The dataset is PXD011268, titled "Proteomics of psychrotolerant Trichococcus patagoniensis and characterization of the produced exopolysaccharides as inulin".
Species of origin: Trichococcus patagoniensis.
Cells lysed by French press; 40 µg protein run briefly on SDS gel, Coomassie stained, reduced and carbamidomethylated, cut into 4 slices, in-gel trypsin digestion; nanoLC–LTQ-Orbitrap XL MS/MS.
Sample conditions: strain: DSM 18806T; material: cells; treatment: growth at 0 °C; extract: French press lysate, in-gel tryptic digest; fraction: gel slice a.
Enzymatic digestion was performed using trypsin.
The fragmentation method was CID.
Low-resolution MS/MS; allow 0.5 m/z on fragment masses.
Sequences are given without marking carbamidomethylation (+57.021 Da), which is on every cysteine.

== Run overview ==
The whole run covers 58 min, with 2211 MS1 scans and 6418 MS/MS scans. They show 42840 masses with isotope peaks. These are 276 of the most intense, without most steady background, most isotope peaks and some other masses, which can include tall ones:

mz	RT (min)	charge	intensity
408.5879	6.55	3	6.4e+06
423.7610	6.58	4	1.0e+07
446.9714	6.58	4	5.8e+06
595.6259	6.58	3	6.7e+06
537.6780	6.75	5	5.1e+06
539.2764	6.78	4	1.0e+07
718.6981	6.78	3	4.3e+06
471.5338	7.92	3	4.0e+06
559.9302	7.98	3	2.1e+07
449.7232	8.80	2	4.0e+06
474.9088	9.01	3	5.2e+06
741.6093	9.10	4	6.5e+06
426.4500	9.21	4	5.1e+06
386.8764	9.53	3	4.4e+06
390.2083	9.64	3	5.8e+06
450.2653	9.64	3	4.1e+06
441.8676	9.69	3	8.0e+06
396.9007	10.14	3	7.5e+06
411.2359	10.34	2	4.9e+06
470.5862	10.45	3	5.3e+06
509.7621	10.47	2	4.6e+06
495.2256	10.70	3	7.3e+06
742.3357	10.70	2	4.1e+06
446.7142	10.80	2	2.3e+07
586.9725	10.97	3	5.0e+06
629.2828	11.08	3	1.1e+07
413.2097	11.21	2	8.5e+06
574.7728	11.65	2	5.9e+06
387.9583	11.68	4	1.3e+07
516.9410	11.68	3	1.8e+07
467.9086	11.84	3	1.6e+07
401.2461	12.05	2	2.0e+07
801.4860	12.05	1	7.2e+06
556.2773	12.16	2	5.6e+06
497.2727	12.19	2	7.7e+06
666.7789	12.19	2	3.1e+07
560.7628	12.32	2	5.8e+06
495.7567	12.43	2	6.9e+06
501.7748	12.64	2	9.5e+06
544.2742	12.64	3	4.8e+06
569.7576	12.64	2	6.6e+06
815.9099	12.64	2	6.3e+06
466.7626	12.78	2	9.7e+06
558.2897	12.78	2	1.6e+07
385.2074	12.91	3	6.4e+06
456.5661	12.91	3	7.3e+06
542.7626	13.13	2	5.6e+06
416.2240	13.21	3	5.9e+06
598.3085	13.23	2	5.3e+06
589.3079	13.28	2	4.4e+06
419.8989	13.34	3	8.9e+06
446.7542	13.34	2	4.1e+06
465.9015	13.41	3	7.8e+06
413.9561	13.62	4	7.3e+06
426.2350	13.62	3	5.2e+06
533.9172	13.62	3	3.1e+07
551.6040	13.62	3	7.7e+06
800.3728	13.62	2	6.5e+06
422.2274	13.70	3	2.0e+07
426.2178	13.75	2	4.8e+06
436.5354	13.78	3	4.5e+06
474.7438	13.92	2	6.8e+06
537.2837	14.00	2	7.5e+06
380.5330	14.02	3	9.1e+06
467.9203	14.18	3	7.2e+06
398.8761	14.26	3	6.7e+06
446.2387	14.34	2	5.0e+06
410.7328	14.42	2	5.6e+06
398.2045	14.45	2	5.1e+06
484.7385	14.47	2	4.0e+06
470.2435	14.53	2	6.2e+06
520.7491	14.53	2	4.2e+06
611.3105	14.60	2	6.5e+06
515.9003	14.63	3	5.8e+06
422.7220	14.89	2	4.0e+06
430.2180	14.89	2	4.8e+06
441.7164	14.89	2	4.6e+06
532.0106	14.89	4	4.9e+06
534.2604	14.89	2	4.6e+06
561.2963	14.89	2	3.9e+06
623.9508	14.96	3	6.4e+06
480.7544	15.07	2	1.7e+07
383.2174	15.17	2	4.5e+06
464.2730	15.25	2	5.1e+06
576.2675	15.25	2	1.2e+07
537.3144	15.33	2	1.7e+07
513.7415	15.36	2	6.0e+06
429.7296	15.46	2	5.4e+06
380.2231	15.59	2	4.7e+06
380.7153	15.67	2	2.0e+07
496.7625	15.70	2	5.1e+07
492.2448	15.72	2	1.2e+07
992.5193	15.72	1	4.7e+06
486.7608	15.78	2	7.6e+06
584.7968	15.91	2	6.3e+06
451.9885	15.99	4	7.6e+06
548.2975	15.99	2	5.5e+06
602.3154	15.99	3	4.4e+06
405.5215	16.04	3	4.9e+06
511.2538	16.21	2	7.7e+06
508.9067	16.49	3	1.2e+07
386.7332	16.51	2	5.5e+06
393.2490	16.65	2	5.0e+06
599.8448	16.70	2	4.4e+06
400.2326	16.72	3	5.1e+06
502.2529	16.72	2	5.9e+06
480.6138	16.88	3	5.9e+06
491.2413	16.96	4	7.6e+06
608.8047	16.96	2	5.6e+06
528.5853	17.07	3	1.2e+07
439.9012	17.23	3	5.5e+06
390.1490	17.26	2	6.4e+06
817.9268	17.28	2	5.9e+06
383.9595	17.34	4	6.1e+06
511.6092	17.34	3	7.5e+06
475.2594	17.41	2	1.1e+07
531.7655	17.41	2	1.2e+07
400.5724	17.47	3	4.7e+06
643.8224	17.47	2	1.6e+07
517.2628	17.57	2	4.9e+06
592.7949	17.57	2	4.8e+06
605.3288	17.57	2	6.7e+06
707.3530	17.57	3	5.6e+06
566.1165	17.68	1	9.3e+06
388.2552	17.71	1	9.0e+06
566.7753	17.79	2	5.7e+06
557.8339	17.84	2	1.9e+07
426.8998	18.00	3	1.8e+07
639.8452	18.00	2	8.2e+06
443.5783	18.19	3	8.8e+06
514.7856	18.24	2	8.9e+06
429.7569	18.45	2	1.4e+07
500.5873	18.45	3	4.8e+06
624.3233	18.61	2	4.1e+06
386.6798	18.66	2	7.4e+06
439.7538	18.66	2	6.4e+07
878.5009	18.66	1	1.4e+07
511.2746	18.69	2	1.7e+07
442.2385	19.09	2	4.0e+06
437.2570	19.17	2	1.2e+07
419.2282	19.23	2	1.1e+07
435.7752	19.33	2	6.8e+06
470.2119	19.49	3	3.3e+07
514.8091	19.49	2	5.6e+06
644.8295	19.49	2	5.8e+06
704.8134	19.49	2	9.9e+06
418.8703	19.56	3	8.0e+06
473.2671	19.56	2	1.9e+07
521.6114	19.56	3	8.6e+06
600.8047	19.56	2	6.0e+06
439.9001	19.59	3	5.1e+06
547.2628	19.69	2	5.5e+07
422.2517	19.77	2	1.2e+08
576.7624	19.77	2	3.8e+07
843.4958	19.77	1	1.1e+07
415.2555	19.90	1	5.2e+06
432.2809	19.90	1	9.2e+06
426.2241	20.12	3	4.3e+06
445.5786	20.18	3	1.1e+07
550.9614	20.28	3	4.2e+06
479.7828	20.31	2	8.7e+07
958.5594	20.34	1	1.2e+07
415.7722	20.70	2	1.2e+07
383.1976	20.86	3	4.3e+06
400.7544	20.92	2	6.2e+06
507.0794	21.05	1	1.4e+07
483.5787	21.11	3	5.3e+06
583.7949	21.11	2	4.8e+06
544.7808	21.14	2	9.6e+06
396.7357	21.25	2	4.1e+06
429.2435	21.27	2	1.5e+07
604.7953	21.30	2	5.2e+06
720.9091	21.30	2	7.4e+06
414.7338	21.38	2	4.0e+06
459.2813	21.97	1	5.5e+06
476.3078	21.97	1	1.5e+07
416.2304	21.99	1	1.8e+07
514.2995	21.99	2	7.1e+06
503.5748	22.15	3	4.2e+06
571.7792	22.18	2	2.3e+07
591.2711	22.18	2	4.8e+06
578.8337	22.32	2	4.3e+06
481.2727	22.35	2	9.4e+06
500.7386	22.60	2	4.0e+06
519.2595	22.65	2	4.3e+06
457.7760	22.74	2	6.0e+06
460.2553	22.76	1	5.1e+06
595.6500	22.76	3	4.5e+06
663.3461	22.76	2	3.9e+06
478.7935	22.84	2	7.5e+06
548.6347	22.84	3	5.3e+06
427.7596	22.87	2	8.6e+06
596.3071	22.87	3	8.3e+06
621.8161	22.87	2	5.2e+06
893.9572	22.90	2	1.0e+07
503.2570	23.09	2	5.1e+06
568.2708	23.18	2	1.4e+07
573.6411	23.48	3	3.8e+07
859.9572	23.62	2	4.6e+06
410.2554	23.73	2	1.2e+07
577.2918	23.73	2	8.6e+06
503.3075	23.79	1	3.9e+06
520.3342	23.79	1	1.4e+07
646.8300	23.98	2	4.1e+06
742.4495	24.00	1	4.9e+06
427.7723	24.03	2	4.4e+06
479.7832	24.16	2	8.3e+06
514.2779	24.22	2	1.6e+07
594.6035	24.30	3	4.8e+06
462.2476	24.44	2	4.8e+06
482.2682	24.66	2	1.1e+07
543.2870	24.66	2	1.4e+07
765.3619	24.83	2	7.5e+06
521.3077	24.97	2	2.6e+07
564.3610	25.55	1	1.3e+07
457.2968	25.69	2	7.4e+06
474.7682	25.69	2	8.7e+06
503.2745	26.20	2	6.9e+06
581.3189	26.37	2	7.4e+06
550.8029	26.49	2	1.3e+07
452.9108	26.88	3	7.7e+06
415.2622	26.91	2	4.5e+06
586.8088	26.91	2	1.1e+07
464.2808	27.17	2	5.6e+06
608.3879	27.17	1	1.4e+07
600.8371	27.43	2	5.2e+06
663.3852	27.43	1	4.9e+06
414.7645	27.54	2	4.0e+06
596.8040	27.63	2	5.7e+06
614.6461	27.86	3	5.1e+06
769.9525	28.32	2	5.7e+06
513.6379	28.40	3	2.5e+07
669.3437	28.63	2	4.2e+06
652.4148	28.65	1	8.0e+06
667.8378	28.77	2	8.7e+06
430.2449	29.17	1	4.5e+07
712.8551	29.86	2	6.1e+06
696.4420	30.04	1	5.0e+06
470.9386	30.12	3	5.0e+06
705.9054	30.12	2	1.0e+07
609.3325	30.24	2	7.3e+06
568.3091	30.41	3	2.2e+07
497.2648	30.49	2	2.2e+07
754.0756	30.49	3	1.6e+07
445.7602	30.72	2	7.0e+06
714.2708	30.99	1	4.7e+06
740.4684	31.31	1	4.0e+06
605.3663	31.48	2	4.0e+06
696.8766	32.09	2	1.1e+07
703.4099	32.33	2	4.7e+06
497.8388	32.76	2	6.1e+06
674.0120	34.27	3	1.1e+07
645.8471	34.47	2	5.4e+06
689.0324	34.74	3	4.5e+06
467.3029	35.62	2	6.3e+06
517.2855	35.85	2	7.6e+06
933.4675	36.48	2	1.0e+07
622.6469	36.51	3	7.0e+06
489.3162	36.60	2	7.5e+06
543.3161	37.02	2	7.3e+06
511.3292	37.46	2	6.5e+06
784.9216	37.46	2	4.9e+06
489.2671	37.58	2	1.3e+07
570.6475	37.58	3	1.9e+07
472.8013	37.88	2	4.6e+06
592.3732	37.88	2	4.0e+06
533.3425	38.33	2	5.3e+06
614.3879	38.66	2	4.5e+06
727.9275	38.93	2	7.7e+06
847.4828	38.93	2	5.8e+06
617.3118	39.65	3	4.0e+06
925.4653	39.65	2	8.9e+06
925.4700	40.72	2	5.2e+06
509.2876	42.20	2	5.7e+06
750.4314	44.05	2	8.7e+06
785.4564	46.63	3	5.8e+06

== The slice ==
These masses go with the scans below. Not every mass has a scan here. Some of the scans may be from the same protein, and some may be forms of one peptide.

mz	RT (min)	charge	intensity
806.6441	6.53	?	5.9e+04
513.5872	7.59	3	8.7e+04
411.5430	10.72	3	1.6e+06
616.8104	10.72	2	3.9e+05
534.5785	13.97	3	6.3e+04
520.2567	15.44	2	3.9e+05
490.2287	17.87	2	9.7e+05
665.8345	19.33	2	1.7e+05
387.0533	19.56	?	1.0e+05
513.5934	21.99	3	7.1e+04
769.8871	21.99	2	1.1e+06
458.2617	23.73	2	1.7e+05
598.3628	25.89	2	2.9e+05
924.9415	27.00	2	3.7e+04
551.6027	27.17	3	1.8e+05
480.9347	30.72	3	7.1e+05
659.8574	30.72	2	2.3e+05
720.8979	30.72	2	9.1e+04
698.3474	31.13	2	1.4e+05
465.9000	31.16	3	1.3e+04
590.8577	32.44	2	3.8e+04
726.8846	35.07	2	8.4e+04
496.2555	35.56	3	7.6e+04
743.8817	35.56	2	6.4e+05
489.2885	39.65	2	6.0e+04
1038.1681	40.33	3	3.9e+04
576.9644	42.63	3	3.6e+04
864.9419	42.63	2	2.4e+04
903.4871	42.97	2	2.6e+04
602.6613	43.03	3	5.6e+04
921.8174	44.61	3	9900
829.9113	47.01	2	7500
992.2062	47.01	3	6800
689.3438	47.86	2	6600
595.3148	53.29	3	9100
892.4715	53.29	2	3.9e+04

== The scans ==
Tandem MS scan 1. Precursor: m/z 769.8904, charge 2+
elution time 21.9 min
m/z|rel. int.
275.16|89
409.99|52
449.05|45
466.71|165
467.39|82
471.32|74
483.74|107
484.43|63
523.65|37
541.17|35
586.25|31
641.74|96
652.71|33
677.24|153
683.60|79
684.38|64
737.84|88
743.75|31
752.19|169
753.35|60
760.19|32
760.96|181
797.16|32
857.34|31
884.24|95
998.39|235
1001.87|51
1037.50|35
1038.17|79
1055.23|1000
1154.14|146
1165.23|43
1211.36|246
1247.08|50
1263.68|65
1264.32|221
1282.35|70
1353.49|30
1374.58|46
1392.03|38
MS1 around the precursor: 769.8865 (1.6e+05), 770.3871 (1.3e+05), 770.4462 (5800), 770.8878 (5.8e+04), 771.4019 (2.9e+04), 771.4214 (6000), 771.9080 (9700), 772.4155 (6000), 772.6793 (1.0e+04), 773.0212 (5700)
ID: GQAAGVGNSIM[Oxidation]YVGAK (0.99)
From: Phosphoribosylformylglycinamidine synthase subunit PurL (purL, A0A2T5IIH5)
Assigned peaks: 275.16 (y3) | 541.17 (b7) | 641.74 (y13 2+) | 677.24 (y14 2+) | 760.96 (precursor-H2O 2+) | 797.16 (y7) | 884.24 (y8) | 998.39 (y9) | 1037.50 (y10-H2O) | 1038.17 (y10-NH3) | 1055.23 (y10) | 1154.14 (y11) | 1165.23 (b12) | 1211.36 (y12) | 1264.32 (b13) | 1282.35 (y13) | 1353.49 (y14) | 1374.58 (b15-H2O)

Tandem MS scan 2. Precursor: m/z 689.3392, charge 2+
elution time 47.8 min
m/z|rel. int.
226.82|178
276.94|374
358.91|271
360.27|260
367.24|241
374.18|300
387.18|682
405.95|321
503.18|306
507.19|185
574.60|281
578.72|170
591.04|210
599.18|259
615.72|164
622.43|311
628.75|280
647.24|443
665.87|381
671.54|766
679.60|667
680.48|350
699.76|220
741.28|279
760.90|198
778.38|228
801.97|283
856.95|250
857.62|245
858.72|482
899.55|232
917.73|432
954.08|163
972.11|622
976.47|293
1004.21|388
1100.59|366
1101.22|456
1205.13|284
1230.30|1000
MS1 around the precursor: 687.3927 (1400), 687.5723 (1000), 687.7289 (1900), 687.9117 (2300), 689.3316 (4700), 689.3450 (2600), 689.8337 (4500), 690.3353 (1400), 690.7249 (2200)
ID: LLFPEMQLEEE (0.99)
From: Glutathione biosynthesis bifunctional protein GshAB (gshAB, A0A2T5IR92)
Assigned peaks: 226.82 (b2) | 276.94 (y2) | 374.18 (b3) | 405.95 (y3) | 647.24 (y5) | 778.38 (y6) | 972.11 (b8) | 1004.21 (y8) | 1101.22 (b9) | 1230.30 (b10)

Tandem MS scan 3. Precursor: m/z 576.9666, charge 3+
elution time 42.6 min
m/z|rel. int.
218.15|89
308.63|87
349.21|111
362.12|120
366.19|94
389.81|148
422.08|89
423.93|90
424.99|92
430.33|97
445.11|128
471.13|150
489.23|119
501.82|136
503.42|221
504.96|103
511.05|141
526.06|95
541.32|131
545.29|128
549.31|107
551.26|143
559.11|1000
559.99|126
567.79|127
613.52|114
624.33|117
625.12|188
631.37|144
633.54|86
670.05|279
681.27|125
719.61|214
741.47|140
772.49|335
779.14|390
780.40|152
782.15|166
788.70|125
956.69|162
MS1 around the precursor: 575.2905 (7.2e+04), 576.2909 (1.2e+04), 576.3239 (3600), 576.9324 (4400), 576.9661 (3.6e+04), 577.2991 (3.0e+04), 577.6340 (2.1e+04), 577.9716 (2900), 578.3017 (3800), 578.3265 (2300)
ID: GNPLVNAMCVGLIDQK (0.90)
From: Phosphoribosylformylglycinamidine synthase subunit PurL (purL, A0A2T5IIH5)
Assigned peaks: 503.42 (y4) | 567.79 (y10 2+) | 625.12 (y11 2+) | 772.49 (y7) | 779.14 (y14 2+)

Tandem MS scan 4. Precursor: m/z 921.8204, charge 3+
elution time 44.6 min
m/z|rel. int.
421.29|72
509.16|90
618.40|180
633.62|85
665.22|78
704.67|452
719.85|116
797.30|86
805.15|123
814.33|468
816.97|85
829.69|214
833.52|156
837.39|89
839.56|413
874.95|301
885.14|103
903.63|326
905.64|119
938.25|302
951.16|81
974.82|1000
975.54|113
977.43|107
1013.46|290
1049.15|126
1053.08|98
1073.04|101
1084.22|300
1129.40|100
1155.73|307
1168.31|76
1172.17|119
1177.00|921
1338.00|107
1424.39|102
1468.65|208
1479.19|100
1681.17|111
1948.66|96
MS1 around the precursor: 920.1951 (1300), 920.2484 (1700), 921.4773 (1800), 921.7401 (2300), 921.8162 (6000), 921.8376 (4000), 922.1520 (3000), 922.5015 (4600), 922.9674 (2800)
ID: AAPAVPAAGFNPAAMAAQAAQAPVLQETK isolated at M+1 (0.90)
From: CoA-disulfide reductase (C8U37_1024, A0A2T5IQ00)
Assigned peaks: 618.40 (y5) | 704.67 (b16 2+) | 797.30 (y7-NH3) | 814.33 (y7) | 839.56 (b19 2+) | 874.95 (b20 2+) | 885.14 (y8) | 974.82 (b22 2+) | 1013.46 (y9) | 1073.04 (b24 2+) | 1084.22 (y22-H2O 2+ or y10) | 1129.40 (b25 2+) | 1155.73 (y11) | 1177.00 (y24 2+) | 1948.66 (b22)

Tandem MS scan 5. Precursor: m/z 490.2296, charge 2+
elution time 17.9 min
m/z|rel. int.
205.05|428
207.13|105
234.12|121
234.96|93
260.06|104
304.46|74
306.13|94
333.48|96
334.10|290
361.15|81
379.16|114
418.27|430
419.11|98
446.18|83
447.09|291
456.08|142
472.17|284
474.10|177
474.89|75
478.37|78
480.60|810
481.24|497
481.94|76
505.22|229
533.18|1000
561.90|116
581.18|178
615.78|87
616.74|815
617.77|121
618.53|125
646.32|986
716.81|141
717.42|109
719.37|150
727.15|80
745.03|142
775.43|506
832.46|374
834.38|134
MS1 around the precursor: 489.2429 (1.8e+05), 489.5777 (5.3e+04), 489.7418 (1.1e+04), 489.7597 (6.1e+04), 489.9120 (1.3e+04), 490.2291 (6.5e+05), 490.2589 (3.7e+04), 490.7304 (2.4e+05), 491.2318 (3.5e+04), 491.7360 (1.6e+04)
ID: FGELDNER (0.99)
From: Phosphoribosylformylglycinamidine synthase subunit PurL (purL, A0A2T5IIH5)
Assigned peaks: 205.05 (b2) | 306.13 (a3) | 334.10 (b3) | 418.27 (y3) | 419.11 (y3 iso1) | 447.09 (b4) | 481.24 (precursor-H2O 2+) | 533.18 (y4) | 646.32 (y5) | 775.43 (y6) | 832.46 (y7)

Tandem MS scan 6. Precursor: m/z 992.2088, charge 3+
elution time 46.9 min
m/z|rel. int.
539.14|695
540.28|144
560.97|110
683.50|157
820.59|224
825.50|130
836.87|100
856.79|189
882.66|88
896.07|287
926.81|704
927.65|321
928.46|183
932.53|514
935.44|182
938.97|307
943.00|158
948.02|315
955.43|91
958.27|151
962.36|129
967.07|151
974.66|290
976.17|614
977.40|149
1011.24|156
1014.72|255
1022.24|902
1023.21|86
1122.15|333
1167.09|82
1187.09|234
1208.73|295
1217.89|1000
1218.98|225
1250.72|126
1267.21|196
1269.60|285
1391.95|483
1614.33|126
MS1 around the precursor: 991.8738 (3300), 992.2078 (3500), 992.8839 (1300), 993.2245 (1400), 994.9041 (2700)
ID: SKSDALQIAEAANLDLVLVSPNANPPVAR isolated at M+1 (0.80) / SKSDALQIAEAAN[Deamidated]LDLVLVSPNANPPVAR (0.10)
From: Translation initiation factor IF-3 (infC, A0A2T5IQY1)
Assigned peaks under the best match: 539.14 (y5) | 540.28 (y5 iso1) | 820.59 (b16 2+) | 926.81 (b18 2+) | 935.44 (y9) | 976.17 (b19 2+) | 1022.24 (y10) | 1023.21 (y10 iso1) | 1122.15 (y22 2+) | 1187.09 (y23 2+) | 1217.89 (b24 2+) | 1269.60 (y25-H2O 2+)

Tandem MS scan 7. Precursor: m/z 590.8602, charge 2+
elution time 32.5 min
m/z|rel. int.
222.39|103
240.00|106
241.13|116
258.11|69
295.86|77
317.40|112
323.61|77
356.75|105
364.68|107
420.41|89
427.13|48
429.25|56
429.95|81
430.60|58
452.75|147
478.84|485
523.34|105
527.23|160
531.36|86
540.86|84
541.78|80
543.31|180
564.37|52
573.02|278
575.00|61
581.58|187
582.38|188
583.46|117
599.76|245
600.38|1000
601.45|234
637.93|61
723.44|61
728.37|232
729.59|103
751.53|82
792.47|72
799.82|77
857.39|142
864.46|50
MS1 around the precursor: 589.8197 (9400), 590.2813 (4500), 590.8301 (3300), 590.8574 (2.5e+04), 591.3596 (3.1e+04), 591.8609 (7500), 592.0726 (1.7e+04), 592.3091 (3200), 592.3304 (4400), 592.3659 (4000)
ID: [Gln->pyro-Glu]-QIVEKGLLAAR (0.99)
From: DNA gyrase subunit B (gyrB, A0A2T5IIJ3)
Assigned peaks: 317.40 (y3) | 364.68 (y7 2+) | 429.25 (y8 2+) | 478.84 (y9 2+) | 543.31 (y5) | 564.37 (b5-NH3) | 600.38 (y6) | 601.45 (y6 iso1) | 723.44 (a7) | 728.37 (y7) | 751.53 (b7) | 857.39 (y8) | 864.46 (b8)

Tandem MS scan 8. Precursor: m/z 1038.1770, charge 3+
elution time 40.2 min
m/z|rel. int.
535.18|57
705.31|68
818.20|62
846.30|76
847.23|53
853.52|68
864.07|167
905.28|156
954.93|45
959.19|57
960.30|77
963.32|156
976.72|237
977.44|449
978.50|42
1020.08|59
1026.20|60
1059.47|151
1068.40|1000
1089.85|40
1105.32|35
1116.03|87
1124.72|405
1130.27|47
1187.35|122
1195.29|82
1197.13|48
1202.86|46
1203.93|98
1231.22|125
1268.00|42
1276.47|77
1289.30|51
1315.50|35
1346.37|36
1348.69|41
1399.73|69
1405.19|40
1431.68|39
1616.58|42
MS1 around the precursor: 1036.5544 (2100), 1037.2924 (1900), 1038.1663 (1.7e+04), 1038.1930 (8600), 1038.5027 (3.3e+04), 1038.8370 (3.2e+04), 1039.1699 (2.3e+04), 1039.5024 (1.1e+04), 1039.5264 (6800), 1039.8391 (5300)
ID: SNLVM[Oxidation]M[Oxidation]GVLPLQYQTGQDAESLGLDGSEK (0.99)
From: Aconitate hydratase (C8U37_101223, A0A2T5IRD3)
Assigned peaks: 535.18 (y5) | 705.31 (y7) | 818.20 (y8) | 846.30 (b8-H2O) | 864.07 (b8) | 905.28 (y9) | 959.19 (b9-H2O) | 960.30 (b9-NH3) | 963.32 (y18 2+) | 977.44 (b9) | 978.50 (b9 iso1) | 1020.08 (y19 2+) | 1059.47 (y20-H2O 2+) | 1068.40 (y20 2+) | 1105.32 (y11) | 1116.03 (y21-H2O 2+) | 1124.72 (y21 2+) | 1187.35 (b11) | 1195.29 (b22-H2O 2+) | 1202.86 (y23 2+) | 1276.47 (y24 2+) | 1315.50 (b12) | 1399.73 (y26 2+) | 1616.58 (y16-H2O)

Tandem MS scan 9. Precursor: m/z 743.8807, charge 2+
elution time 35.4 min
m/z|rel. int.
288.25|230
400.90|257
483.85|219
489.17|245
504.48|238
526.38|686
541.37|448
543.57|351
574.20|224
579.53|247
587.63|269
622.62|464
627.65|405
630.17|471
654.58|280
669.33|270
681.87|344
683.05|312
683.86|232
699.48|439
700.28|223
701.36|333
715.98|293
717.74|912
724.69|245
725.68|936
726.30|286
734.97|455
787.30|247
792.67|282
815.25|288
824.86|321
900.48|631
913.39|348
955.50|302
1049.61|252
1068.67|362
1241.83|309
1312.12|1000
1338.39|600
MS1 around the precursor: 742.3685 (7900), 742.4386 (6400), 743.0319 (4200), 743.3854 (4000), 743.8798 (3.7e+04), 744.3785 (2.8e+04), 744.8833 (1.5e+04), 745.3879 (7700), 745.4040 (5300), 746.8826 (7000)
ID: INENSNDILDAIR (0.90)
From: carbamoyl-phosphate synthase (glutamine-hydrolyzing) (C8U37_1349, A0A2T5I7R2)
Assigned peaks: 288.25 (y2) | 541.37 (b5-NH3) | 587.63 (y5) | 630.17 (y11 2+) | 734.97 (precursor-H2O 2+) | 787.30 (b7) | 815.25 (y7) | 900.48 (b8)

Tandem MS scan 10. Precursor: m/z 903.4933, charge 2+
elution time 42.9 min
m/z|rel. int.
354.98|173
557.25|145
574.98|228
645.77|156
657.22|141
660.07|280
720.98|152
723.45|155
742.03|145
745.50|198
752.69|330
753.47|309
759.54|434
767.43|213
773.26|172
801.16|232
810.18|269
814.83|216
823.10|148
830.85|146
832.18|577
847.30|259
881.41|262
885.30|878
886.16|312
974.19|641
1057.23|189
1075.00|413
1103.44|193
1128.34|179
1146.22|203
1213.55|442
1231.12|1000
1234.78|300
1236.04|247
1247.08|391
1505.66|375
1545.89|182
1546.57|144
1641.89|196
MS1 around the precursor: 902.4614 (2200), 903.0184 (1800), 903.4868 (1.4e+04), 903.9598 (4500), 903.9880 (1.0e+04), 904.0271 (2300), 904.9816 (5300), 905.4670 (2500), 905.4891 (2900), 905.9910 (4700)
ID: FINSLQEAATATDLALK (0.90)
From: Aconitate hydratase (C8U37_101223, A0A2T5IRD3)
Assigned peaks: 574.98 (b5) | 660.07 (y6) | 773.26 (y15 2+) | 832.18 (y8 or b7) | 974.19 (y10 or b9) | 1057.23 (b10-H2O) | 1103.44 (y11) | 1128.34 (b11-H2O) | 1146.22 (b11) | 1546.57 (b15)

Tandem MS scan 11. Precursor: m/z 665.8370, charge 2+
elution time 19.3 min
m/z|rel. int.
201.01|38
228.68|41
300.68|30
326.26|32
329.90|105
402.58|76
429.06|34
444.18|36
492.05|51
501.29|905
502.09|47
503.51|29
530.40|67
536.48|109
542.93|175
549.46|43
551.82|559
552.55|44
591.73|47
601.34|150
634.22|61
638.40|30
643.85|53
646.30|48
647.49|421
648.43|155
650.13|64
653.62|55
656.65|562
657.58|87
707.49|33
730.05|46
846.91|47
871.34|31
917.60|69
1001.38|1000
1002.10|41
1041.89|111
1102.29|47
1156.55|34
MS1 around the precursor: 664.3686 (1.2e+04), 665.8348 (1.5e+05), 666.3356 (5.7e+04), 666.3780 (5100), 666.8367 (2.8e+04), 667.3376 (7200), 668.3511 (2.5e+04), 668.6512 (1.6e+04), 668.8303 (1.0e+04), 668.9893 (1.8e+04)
ID: DLTPSDTAQLNR (0.99)
From: Phosphoenolpyruvate-protein phosphotransferase (C8U37_10192, A0A2T5IR09)
Assigned peaks: 201.01 (a2) | 329.90 (b3) | 501.29 (y9 2+) | 530.40 (y4) | 542.93 (y10-H2O 2+) | 551.82 (y10 2+) | 601.34 (y5) | 656.65 (precursor-H2O 2+) | 1001.38 (y9) | 1156.55 (b11)

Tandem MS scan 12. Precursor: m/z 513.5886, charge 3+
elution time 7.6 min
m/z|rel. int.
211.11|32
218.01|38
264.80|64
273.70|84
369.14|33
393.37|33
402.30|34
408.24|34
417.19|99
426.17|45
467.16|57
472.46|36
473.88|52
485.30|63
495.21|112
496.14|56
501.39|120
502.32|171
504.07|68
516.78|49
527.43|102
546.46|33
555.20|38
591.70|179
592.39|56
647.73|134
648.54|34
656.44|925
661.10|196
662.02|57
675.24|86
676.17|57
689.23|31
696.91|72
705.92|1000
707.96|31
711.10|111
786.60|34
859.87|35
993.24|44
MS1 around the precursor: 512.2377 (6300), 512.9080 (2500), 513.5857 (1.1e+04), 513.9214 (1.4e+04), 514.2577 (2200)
ID: KVEESYQEEKNR (0.99)
From: Septation ring formation regulator EzrA (ezrA, A0A2T5IR57)
Assigned peaks: 211.11 (b2-NH3) | 273.70 (y4 2+) | 402.30 (y6 2+) | 417.19 (y3) | 527.43 (y8 2+) | 546.46 (y4) | 555.20 (b5-H2O) | 591.70 (y9 2+) | 647.73 (y10-NH3 2+ or y10-H2O 2+) | 656.44 (y10 2+) | 675.24 (y5) | 705.92 (y11 2+)

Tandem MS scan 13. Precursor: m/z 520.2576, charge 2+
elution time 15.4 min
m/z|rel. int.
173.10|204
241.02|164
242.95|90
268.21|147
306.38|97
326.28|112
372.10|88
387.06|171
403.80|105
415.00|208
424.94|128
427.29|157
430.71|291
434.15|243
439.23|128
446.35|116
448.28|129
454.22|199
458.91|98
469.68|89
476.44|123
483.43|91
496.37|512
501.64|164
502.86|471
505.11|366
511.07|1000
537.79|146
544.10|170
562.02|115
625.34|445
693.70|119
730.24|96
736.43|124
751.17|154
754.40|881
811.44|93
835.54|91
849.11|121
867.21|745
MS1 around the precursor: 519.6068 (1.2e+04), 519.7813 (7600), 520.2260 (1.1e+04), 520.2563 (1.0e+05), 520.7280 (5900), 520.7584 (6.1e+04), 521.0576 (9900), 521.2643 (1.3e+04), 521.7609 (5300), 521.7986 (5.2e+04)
ID: TALEEGTYR (0.99)
From: CRISPR-associated endonuclease Cas9 (cas9, A0A2T5IHJ9)
Assigned peaks: 173.10 (b2) | 268.21 (b3-H2O) | 439.23 (y3) | 496.37 (y4) | 511.07 (precursor-H2O 2+) | 544.10 (b5) | 625.34 (y5) | 754.40 (y6) | 867.21 (y7)

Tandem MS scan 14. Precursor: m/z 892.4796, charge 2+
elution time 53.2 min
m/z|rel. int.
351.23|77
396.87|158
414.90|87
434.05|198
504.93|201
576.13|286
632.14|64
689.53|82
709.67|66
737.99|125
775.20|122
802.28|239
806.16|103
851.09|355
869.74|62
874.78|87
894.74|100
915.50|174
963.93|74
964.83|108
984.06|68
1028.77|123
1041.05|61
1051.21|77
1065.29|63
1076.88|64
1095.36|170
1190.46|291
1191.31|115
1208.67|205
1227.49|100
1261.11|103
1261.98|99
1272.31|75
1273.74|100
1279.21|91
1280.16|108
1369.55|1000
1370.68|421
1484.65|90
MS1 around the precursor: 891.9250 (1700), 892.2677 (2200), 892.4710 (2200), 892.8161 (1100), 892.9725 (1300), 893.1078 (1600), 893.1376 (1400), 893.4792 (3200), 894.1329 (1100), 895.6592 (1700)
ID: EGLDPDELLLLAASAEK (0.99)
From: Copper-exporting P-type ATPase (C8U37_1256, A0A2T5IAT8)
Assigned peaks: 396.87 (b4-H2O) | 414.90 (b4) | 434.05 (y4) | 504.93 (y5) | 576.13 (y6) | 737.99 (b7-H2O) | 802.28 (y8) | 851.09 (b8-H2O) | 915.50 (y9) | 1095.36 (b10) | 1190.46 (b11-H2O) | 1191.31 (b11-H2O iso1) | 1208.67 (b11) | 1272.31 (y12) | 1369.55 (y13) | 1370.68 (y13 iso1) | 1484.65 (y14)

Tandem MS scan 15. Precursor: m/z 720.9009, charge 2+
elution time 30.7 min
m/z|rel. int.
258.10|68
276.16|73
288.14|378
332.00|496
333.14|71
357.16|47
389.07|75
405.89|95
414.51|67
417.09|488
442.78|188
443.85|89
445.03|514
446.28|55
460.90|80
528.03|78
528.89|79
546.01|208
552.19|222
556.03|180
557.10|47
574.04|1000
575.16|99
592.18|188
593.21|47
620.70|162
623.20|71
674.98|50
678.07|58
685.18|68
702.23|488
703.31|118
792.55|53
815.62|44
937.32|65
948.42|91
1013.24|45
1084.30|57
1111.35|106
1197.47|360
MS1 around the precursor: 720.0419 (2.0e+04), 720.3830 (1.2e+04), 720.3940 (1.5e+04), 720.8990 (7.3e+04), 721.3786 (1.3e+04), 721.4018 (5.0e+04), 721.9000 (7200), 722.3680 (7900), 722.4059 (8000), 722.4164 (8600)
ID: SLEYGVNHLALPK (0.90)
From: Carbamoyl-phosphate synthase large subunit (C8U37_11389, A0A2T5IIM5)
Assigned peaks: 357.16 (y3) | 556.03 (y10 2+) | 620.70 (y11 2+) | 792.55 (y7) | 948.42 (y9) | 1013.24 (b9) | 1084.30 (b10) | 1111.35 (y10) | 1197.47 (b11)

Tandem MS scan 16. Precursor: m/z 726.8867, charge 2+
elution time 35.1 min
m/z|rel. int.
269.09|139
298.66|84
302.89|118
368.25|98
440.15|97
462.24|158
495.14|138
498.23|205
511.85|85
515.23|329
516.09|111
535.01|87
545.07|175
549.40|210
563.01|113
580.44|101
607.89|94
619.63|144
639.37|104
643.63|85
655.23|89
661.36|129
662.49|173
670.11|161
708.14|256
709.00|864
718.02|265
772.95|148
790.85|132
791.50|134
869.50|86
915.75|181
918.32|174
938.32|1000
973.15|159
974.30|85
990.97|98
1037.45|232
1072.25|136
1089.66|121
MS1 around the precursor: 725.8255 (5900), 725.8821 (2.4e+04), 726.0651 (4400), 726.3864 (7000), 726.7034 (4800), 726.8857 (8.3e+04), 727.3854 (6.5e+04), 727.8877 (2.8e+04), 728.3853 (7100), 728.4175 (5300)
ID: ITSNVFEISDVTK (0.99)
From: DNA topoisomerase 1 (topA, A0A2T5IKX9)
Assigned peaks: 462.24 (y4) | 498.23 (b5-NH3) | 515.23 (b5) | 516.09 (b5 iso1) | 549.40 (y5) | 662.49 (y6 or b6) | 718.02 (precursor-H2O 2+) | 791.50 (y7 or b7) | 938.32 (y8) | 1037.45 (y9) | 1089.66 (b10-NH3)

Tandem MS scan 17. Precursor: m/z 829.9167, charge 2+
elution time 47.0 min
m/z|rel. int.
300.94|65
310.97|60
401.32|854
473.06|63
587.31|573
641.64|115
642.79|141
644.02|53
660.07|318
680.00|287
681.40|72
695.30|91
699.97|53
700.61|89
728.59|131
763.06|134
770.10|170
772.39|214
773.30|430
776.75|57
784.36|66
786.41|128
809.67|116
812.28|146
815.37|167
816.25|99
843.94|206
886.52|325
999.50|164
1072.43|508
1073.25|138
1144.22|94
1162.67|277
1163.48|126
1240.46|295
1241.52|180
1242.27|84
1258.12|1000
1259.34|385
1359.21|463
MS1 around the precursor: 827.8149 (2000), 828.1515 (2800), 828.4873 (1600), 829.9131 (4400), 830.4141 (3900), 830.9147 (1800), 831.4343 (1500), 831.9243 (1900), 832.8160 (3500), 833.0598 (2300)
ID: DGQPVYLADLWPER (0.99)
From: Aconitate hydratase (C8U37_101223, A0A2T5IRD3)
Assigned peaks: 300.94 (b3) | 401.32 (y3) | 587.31 (y4) | 660.07 (b6) | 680.00 (y11 2+) | 700.61 (y5) | 772.39 (y13 2+) | 773.30 (b7) | 815.37 (y6) | 816.25 (y6 iso1) | 886.52 (y7) | 999.50 (y8) | 1072.43 (b10) | 1073.25 (b10 iso1) | 1162.67 (y9) | 1163.48 (y9 iso1) | 1240.46 (b11-H2O)

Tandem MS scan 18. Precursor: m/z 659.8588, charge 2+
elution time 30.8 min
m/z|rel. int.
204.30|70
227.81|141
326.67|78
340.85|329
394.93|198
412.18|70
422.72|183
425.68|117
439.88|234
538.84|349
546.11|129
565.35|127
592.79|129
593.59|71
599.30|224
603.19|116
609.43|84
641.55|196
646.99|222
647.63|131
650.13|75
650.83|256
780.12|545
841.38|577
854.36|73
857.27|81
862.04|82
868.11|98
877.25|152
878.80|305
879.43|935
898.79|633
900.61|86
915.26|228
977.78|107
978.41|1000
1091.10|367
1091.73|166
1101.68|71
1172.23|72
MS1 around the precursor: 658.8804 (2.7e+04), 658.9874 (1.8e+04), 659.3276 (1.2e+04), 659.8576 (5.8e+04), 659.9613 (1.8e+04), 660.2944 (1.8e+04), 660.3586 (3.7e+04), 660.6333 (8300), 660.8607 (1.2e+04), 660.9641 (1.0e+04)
ID: INLVVNTMTEGK (0.99)
From: carbamoyl-phosphate synthase (glutamine-hydrolyzing) (C8U37_1349, A0A2T5I7R2)
Assigned peaks: 227.81 (b2) | 340.85 (b3) | 412.18 (a4) | 439.88 (b4 or y8 2+) | 546.11 (y10 2+) | 565.35 (y5) | 603.19 (y11 2+) | 650.83 (precursor-H2O 2+) | 780.12 (y7) | 857.27 (a8) | 868.11 (b8-NH3) | 879.43 (y8) | 978.41 (y9) | 1091.10 (y10) | 1172.23 (b11)

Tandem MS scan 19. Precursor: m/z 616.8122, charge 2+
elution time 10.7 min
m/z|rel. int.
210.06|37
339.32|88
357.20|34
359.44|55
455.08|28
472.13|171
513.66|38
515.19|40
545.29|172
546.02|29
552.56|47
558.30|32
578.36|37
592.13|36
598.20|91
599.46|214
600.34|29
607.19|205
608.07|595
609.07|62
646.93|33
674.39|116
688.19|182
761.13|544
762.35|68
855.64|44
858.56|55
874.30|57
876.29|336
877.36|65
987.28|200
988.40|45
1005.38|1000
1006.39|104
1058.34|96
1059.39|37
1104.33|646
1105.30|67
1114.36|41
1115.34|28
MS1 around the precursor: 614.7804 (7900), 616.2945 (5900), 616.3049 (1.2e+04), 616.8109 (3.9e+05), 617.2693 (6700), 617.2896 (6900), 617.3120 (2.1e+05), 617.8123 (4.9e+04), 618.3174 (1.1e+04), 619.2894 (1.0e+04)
ID: KVEDSEGEIAR (0.99)
From: Phosphoenolpyruvate-protein phosphotransferase (C8U37_10192, A0A2T5IR09)
Assigned peaks: 210.06 (b2-H2O) | 339.32 (b3-H2O) | 357.20 (b3) | 455.08 (b4-NH3) | 472.13 (b4) | 545.29 (y5) | 608.07 (precursor-H2O 2+) | 674.39 (y6) | 688.19 (b6) | 761.13 (y7) | 874.30 (b8) | 876.29 (y8) | 877.36 (y8 iso1) | 987.28 (b9) | 1005.38 (y9) | 1006.39 (y9 iso1) | 1058.34 (b10) | 1059.39 (b10 iso1) | 1104.33 (y10) | 1105.30 (y10 iso1)

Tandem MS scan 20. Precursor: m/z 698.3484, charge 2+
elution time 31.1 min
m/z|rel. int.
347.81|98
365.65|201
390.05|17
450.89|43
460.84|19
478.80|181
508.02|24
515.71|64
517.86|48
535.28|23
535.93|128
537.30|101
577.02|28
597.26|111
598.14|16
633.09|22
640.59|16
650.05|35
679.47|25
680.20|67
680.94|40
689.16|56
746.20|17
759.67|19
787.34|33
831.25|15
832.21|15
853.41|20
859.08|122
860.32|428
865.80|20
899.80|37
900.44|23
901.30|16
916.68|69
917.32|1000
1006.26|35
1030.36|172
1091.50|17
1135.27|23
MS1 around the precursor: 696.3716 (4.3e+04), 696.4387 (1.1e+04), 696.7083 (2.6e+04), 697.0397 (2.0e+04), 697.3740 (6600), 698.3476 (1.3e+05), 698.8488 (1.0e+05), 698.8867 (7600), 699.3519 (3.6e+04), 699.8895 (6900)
ID: DSYIGPLIM[Oxidation]ENK (0.99)
From: Glutathione biosynthesis bifunctional protein GshAB (gshAB, A0A2T5IR92)
Assigned peaks: 347.81 (b3-H2O) | 365.65 (b3) | 390.05 (y3) | 450.89 (a4) | 478.80 (b4) | 508.02 (a5) | 515.71 (y9 2+) | 517.86 (b5-H2O) | 535.93 (b5) | 537.30 (y4) | 597.26 (y10 2+) | 650.05 (y5) | 689.16 (precursor-H2O 2+) | 859.08 (b8) | 860.32 (y7) | 917.32 (y8) | 1006.26 (b9) | 1030.36 (y9) | 1135.27 (b10)

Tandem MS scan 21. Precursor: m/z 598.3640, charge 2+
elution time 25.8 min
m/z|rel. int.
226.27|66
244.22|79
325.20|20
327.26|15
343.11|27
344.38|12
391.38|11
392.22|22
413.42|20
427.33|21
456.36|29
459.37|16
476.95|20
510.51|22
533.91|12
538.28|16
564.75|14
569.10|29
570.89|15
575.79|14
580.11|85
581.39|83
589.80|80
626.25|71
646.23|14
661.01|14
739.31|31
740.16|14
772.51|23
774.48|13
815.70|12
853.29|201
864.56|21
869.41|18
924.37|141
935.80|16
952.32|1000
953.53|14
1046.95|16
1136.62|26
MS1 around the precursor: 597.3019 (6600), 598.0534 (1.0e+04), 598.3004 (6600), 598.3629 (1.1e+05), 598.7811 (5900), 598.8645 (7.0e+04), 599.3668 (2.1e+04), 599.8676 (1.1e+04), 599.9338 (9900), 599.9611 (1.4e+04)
ID: RAVELGLNVPK (0.99)
From: Aconitate hydratase (C8U37_101223, A0A2T5IRD3)
Assigned peaks: 244.22 (y2) | 343.11 (y3) | 456.36 (b4) | 569.10 (b5) | 626.25 (b6) | 739.31 (b7) | 740.16 (b7 iso1) | 853.29 (b8) | 924.37 (a9) | 952.32 (b9)

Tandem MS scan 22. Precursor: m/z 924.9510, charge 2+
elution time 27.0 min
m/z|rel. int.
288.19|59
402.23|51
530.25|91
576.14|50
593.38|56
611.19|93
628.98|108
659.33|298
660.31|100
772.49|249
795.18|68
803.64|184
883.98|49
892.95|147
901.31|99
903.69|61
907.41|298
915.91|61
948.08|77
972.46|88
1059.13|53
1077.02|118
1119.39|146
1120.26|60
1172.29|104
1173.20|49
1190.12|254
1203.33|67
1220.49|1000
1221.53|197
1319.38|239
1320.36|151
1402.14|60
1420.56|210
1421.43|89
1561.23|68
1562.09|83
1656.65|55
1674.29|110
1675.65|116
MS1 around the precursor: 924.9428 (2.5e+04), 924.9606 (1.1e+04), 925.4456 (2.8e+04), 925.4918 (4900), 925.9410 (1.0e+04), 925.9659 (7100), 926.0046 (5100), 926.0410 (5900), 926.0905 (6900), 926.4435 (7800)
ID: DQGQTVTM[Oxidation]AEIEQNIR (0.99)
From: Carbamoyl-phosphate synthase large subunit (C8U37_11389, A0A2T5IIM5)
Assigned peaks: 288.19 (y2) | 402.23 (y3) | 530.25 (y4) | 611.19 (b6-H2O) | 628.98 (b6) | 659.33 (y5) | 660.31 (y5 iso1) | 772.49 (y6) | 803.64 (y14 2+) | 901.31 (y7) | 915.91 (precursor-H2O 2+) | 948.08 (b9) | 972.46 (y8) | 1059.13 (b10-H2O) | 1119.39 (y9) | 1120.26 (y9 iso1) | 1172.29 (b11-H2O) | 1173.20 (b11-H2O iso1) | 1203.33 (y10-NH3) | 1220.49 (y10) | 1221.53 (y10 iso1) | 1319.38 (b12 or y11) | 1420.56 (y12) | 1421.43 (y12 iso1) | 1656.65 (b15-H2O)

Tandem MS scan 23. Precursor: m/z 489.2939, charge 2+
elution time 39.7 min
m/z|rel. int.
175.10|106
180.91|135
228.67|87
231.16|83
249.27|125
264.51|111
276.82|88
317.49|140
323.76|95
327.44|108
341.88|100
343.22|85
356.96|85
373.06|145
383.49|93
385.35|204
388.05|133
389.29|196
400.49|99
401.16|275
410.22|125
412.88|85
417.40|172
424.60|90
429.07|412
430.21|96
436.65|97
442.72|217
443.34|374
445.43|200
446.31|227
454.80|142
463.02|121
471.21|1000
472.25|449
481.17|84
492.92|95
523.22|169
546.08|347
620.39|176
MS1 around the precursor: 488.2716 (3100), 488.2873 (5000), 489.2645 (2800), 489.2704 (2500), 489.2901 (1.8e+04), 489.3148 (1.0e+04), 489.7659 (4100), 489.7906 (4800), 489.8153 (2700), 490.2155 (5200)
ID: unidentified

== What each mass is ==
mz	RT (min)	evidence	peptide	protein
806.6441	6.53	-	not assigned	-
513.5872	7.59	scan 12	KVEESYQEEKNR	ezrA
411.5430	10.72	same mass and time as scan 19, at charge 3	KVEDSEGEIAR	Phosphoenolpyruvate-protein phosphotransferase (A0A2T5IR09)
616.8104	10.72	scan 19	KVEDSEGEIAR	Phosphoenolpyruvate-protein phosphotransferase (A0A2T5IR09)
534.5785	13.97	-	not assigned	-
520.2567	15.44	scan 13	TALEEGTYR	cas9
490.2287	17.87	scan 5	FGELDNER	purL
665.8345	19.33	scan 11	DLTPSDTAQLNR	Phosphoenolpyruvate-protein phosphotransferase (A0A2T5IR09)
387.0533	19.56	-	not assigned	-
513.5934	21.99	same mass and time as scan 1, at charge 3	GQAAGVGNSIM[Oxidation]YVGAK	purL
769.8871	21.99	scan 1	GQAAGVGNSIM[Oxidation]YVGAK	purL
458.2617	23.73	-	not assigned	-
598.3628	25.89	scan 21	RAVELGLNVPK	Aconitate hydratase (A0A2T5IRD3)
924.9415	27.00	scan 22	DQGQTVTM[Oxidation]AEIEQNIR	Carbamoyl-phosphate synthase large subunit (A0A2T5IIM5)
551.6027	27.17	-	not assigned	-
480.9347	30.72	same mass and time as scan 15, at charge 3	SLEYGVNHLALPK	Carbamoyl-phosphate synthase large subunit (A0A2T5IIM5)
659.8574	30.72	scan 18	INLVVNTMTEGK	carbamoyl-phosphate synthase (glutamine-hydrolyzing) (A0A2T5I7R2)
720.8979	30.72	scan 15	SLEYGVNHLALPK	Carbamoyl-phosphate synthase large subunit (A0A2T5IIM5)
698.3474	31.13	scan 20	DSYIGPLIM[Oxidation]ENK	gshAB
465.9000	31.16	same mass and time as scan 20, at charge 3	DSYIGPLIM[Oxidation]ENK	gshAB
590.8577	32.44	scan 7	[Gln->pyro-Glu]-QIVEKGLLAAR	gyrB
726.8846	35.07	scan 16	ITSNVFEISDVTK	topA
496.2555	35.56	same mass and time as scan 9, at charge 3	INENSNDILDAIR	carbamoyl-phosphate synthase (glutamine-hydrolyzing) (A0A2T5I7R2)
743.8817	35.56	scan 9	INENSNDILDAIR	carbamoyl-phosphate synthase (glutamine-hydrolyzing) (A0A2T5I7R2)
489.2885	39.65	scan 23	not assigned	-
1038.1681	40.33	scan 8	SNLVM[Oxidation]M[Oxidation]GVLPLQYQTGQDAESLGLDGSEK	Aconitate hydratase (A0A2T5IRD3)
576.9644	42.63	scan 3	GNPLVNAMCVGLIDQK	purL
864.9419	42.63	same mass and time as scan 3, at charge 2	GNPLVNAMCVGLIDQK	purL
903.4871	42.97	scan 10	FINSLQEAATATDLALK	Aconitate hydratase (A0A2T5IRD3)
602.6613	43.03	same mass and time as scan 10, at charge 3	FINSLQEAATATDLALK	Aconitate hydratase (A0A2T5IRD3)
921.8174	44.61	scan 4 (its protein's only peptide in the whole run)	AAPAVPAAGFNPAAMAAQAAQAPVLQETK isolated at M+1	CoA-disulfide reductase (A0A2T5IQ00) (rests on one peptide)
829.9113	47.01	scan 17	DGQPVYLADLWPER	Aconitate hydratase (A0A2T5IRD3)
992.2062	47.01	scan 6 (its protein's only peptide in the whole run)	SKSDALQIAEAANLDLVLVSPNANPPVAR isolated at M+1 (uncertain)	infC (rests on one peptide)
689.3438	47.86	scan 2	LLFPEMQLEEE	gshAB
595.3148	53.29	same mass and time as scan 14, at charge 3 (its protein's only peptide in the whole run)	EGLDPDELLLLAASAEK	Copper-exporting P-type ATPase (A0A2T5IAT8) (rests on one peptide)
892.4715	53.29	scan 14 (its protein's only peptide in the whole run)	EGLDPDELLLLAASAEK	Copper-exporting P-type ATPase (A0A2T5IAT8) (rests on one peptide)

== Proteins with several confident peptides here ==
- Scans 1, 3 and 5: 3 peptides of Phosphoribosylformylglycinamidine synthase subunit PurL (purL, A0A2T5IIH5). These scans cover residues 139-146, 182-197 and 202-217 of its 742 residues.
- Scans 2 and 20: 2 peptides of Glutathione biosynthesis bifunctional protein GshAB (gshAB, A0A2T5IR92). These scans cover residues 483-494 and 754-764 of its 764 residues.
- Scans 8, 10, 17 and 21: 4 peptides of Aconitate hydratase (C8U37_101223, A0A2T5IRD3). These scans cover residues 255-271, 461-471, 586-599 and 813-841 of its 903 residues.
- Scans 9 and 18: 2 peptides of carbamoyl-phosphate synthase (glutamine-hydrolyzing) (C8U37_1349, A0A2T5I7R2). These scans cover residues 205-217 and 221-232 of its 278 residues.
- Scans 11 and 19: 2 peptides of Phosphoenolpyruvate-protein phosphotransferase (C8U37_10192, A0A2T5IR09). These scans cover residues 33-43 and 164-175 of its 577 residues.
- Scans 15 and 22: 2 peptides of Carbamoyl-phosphate synthase large subunit (C8U37_11389, A0A2T5IIM5). These scans cover residues 399-427 of its 483 residues.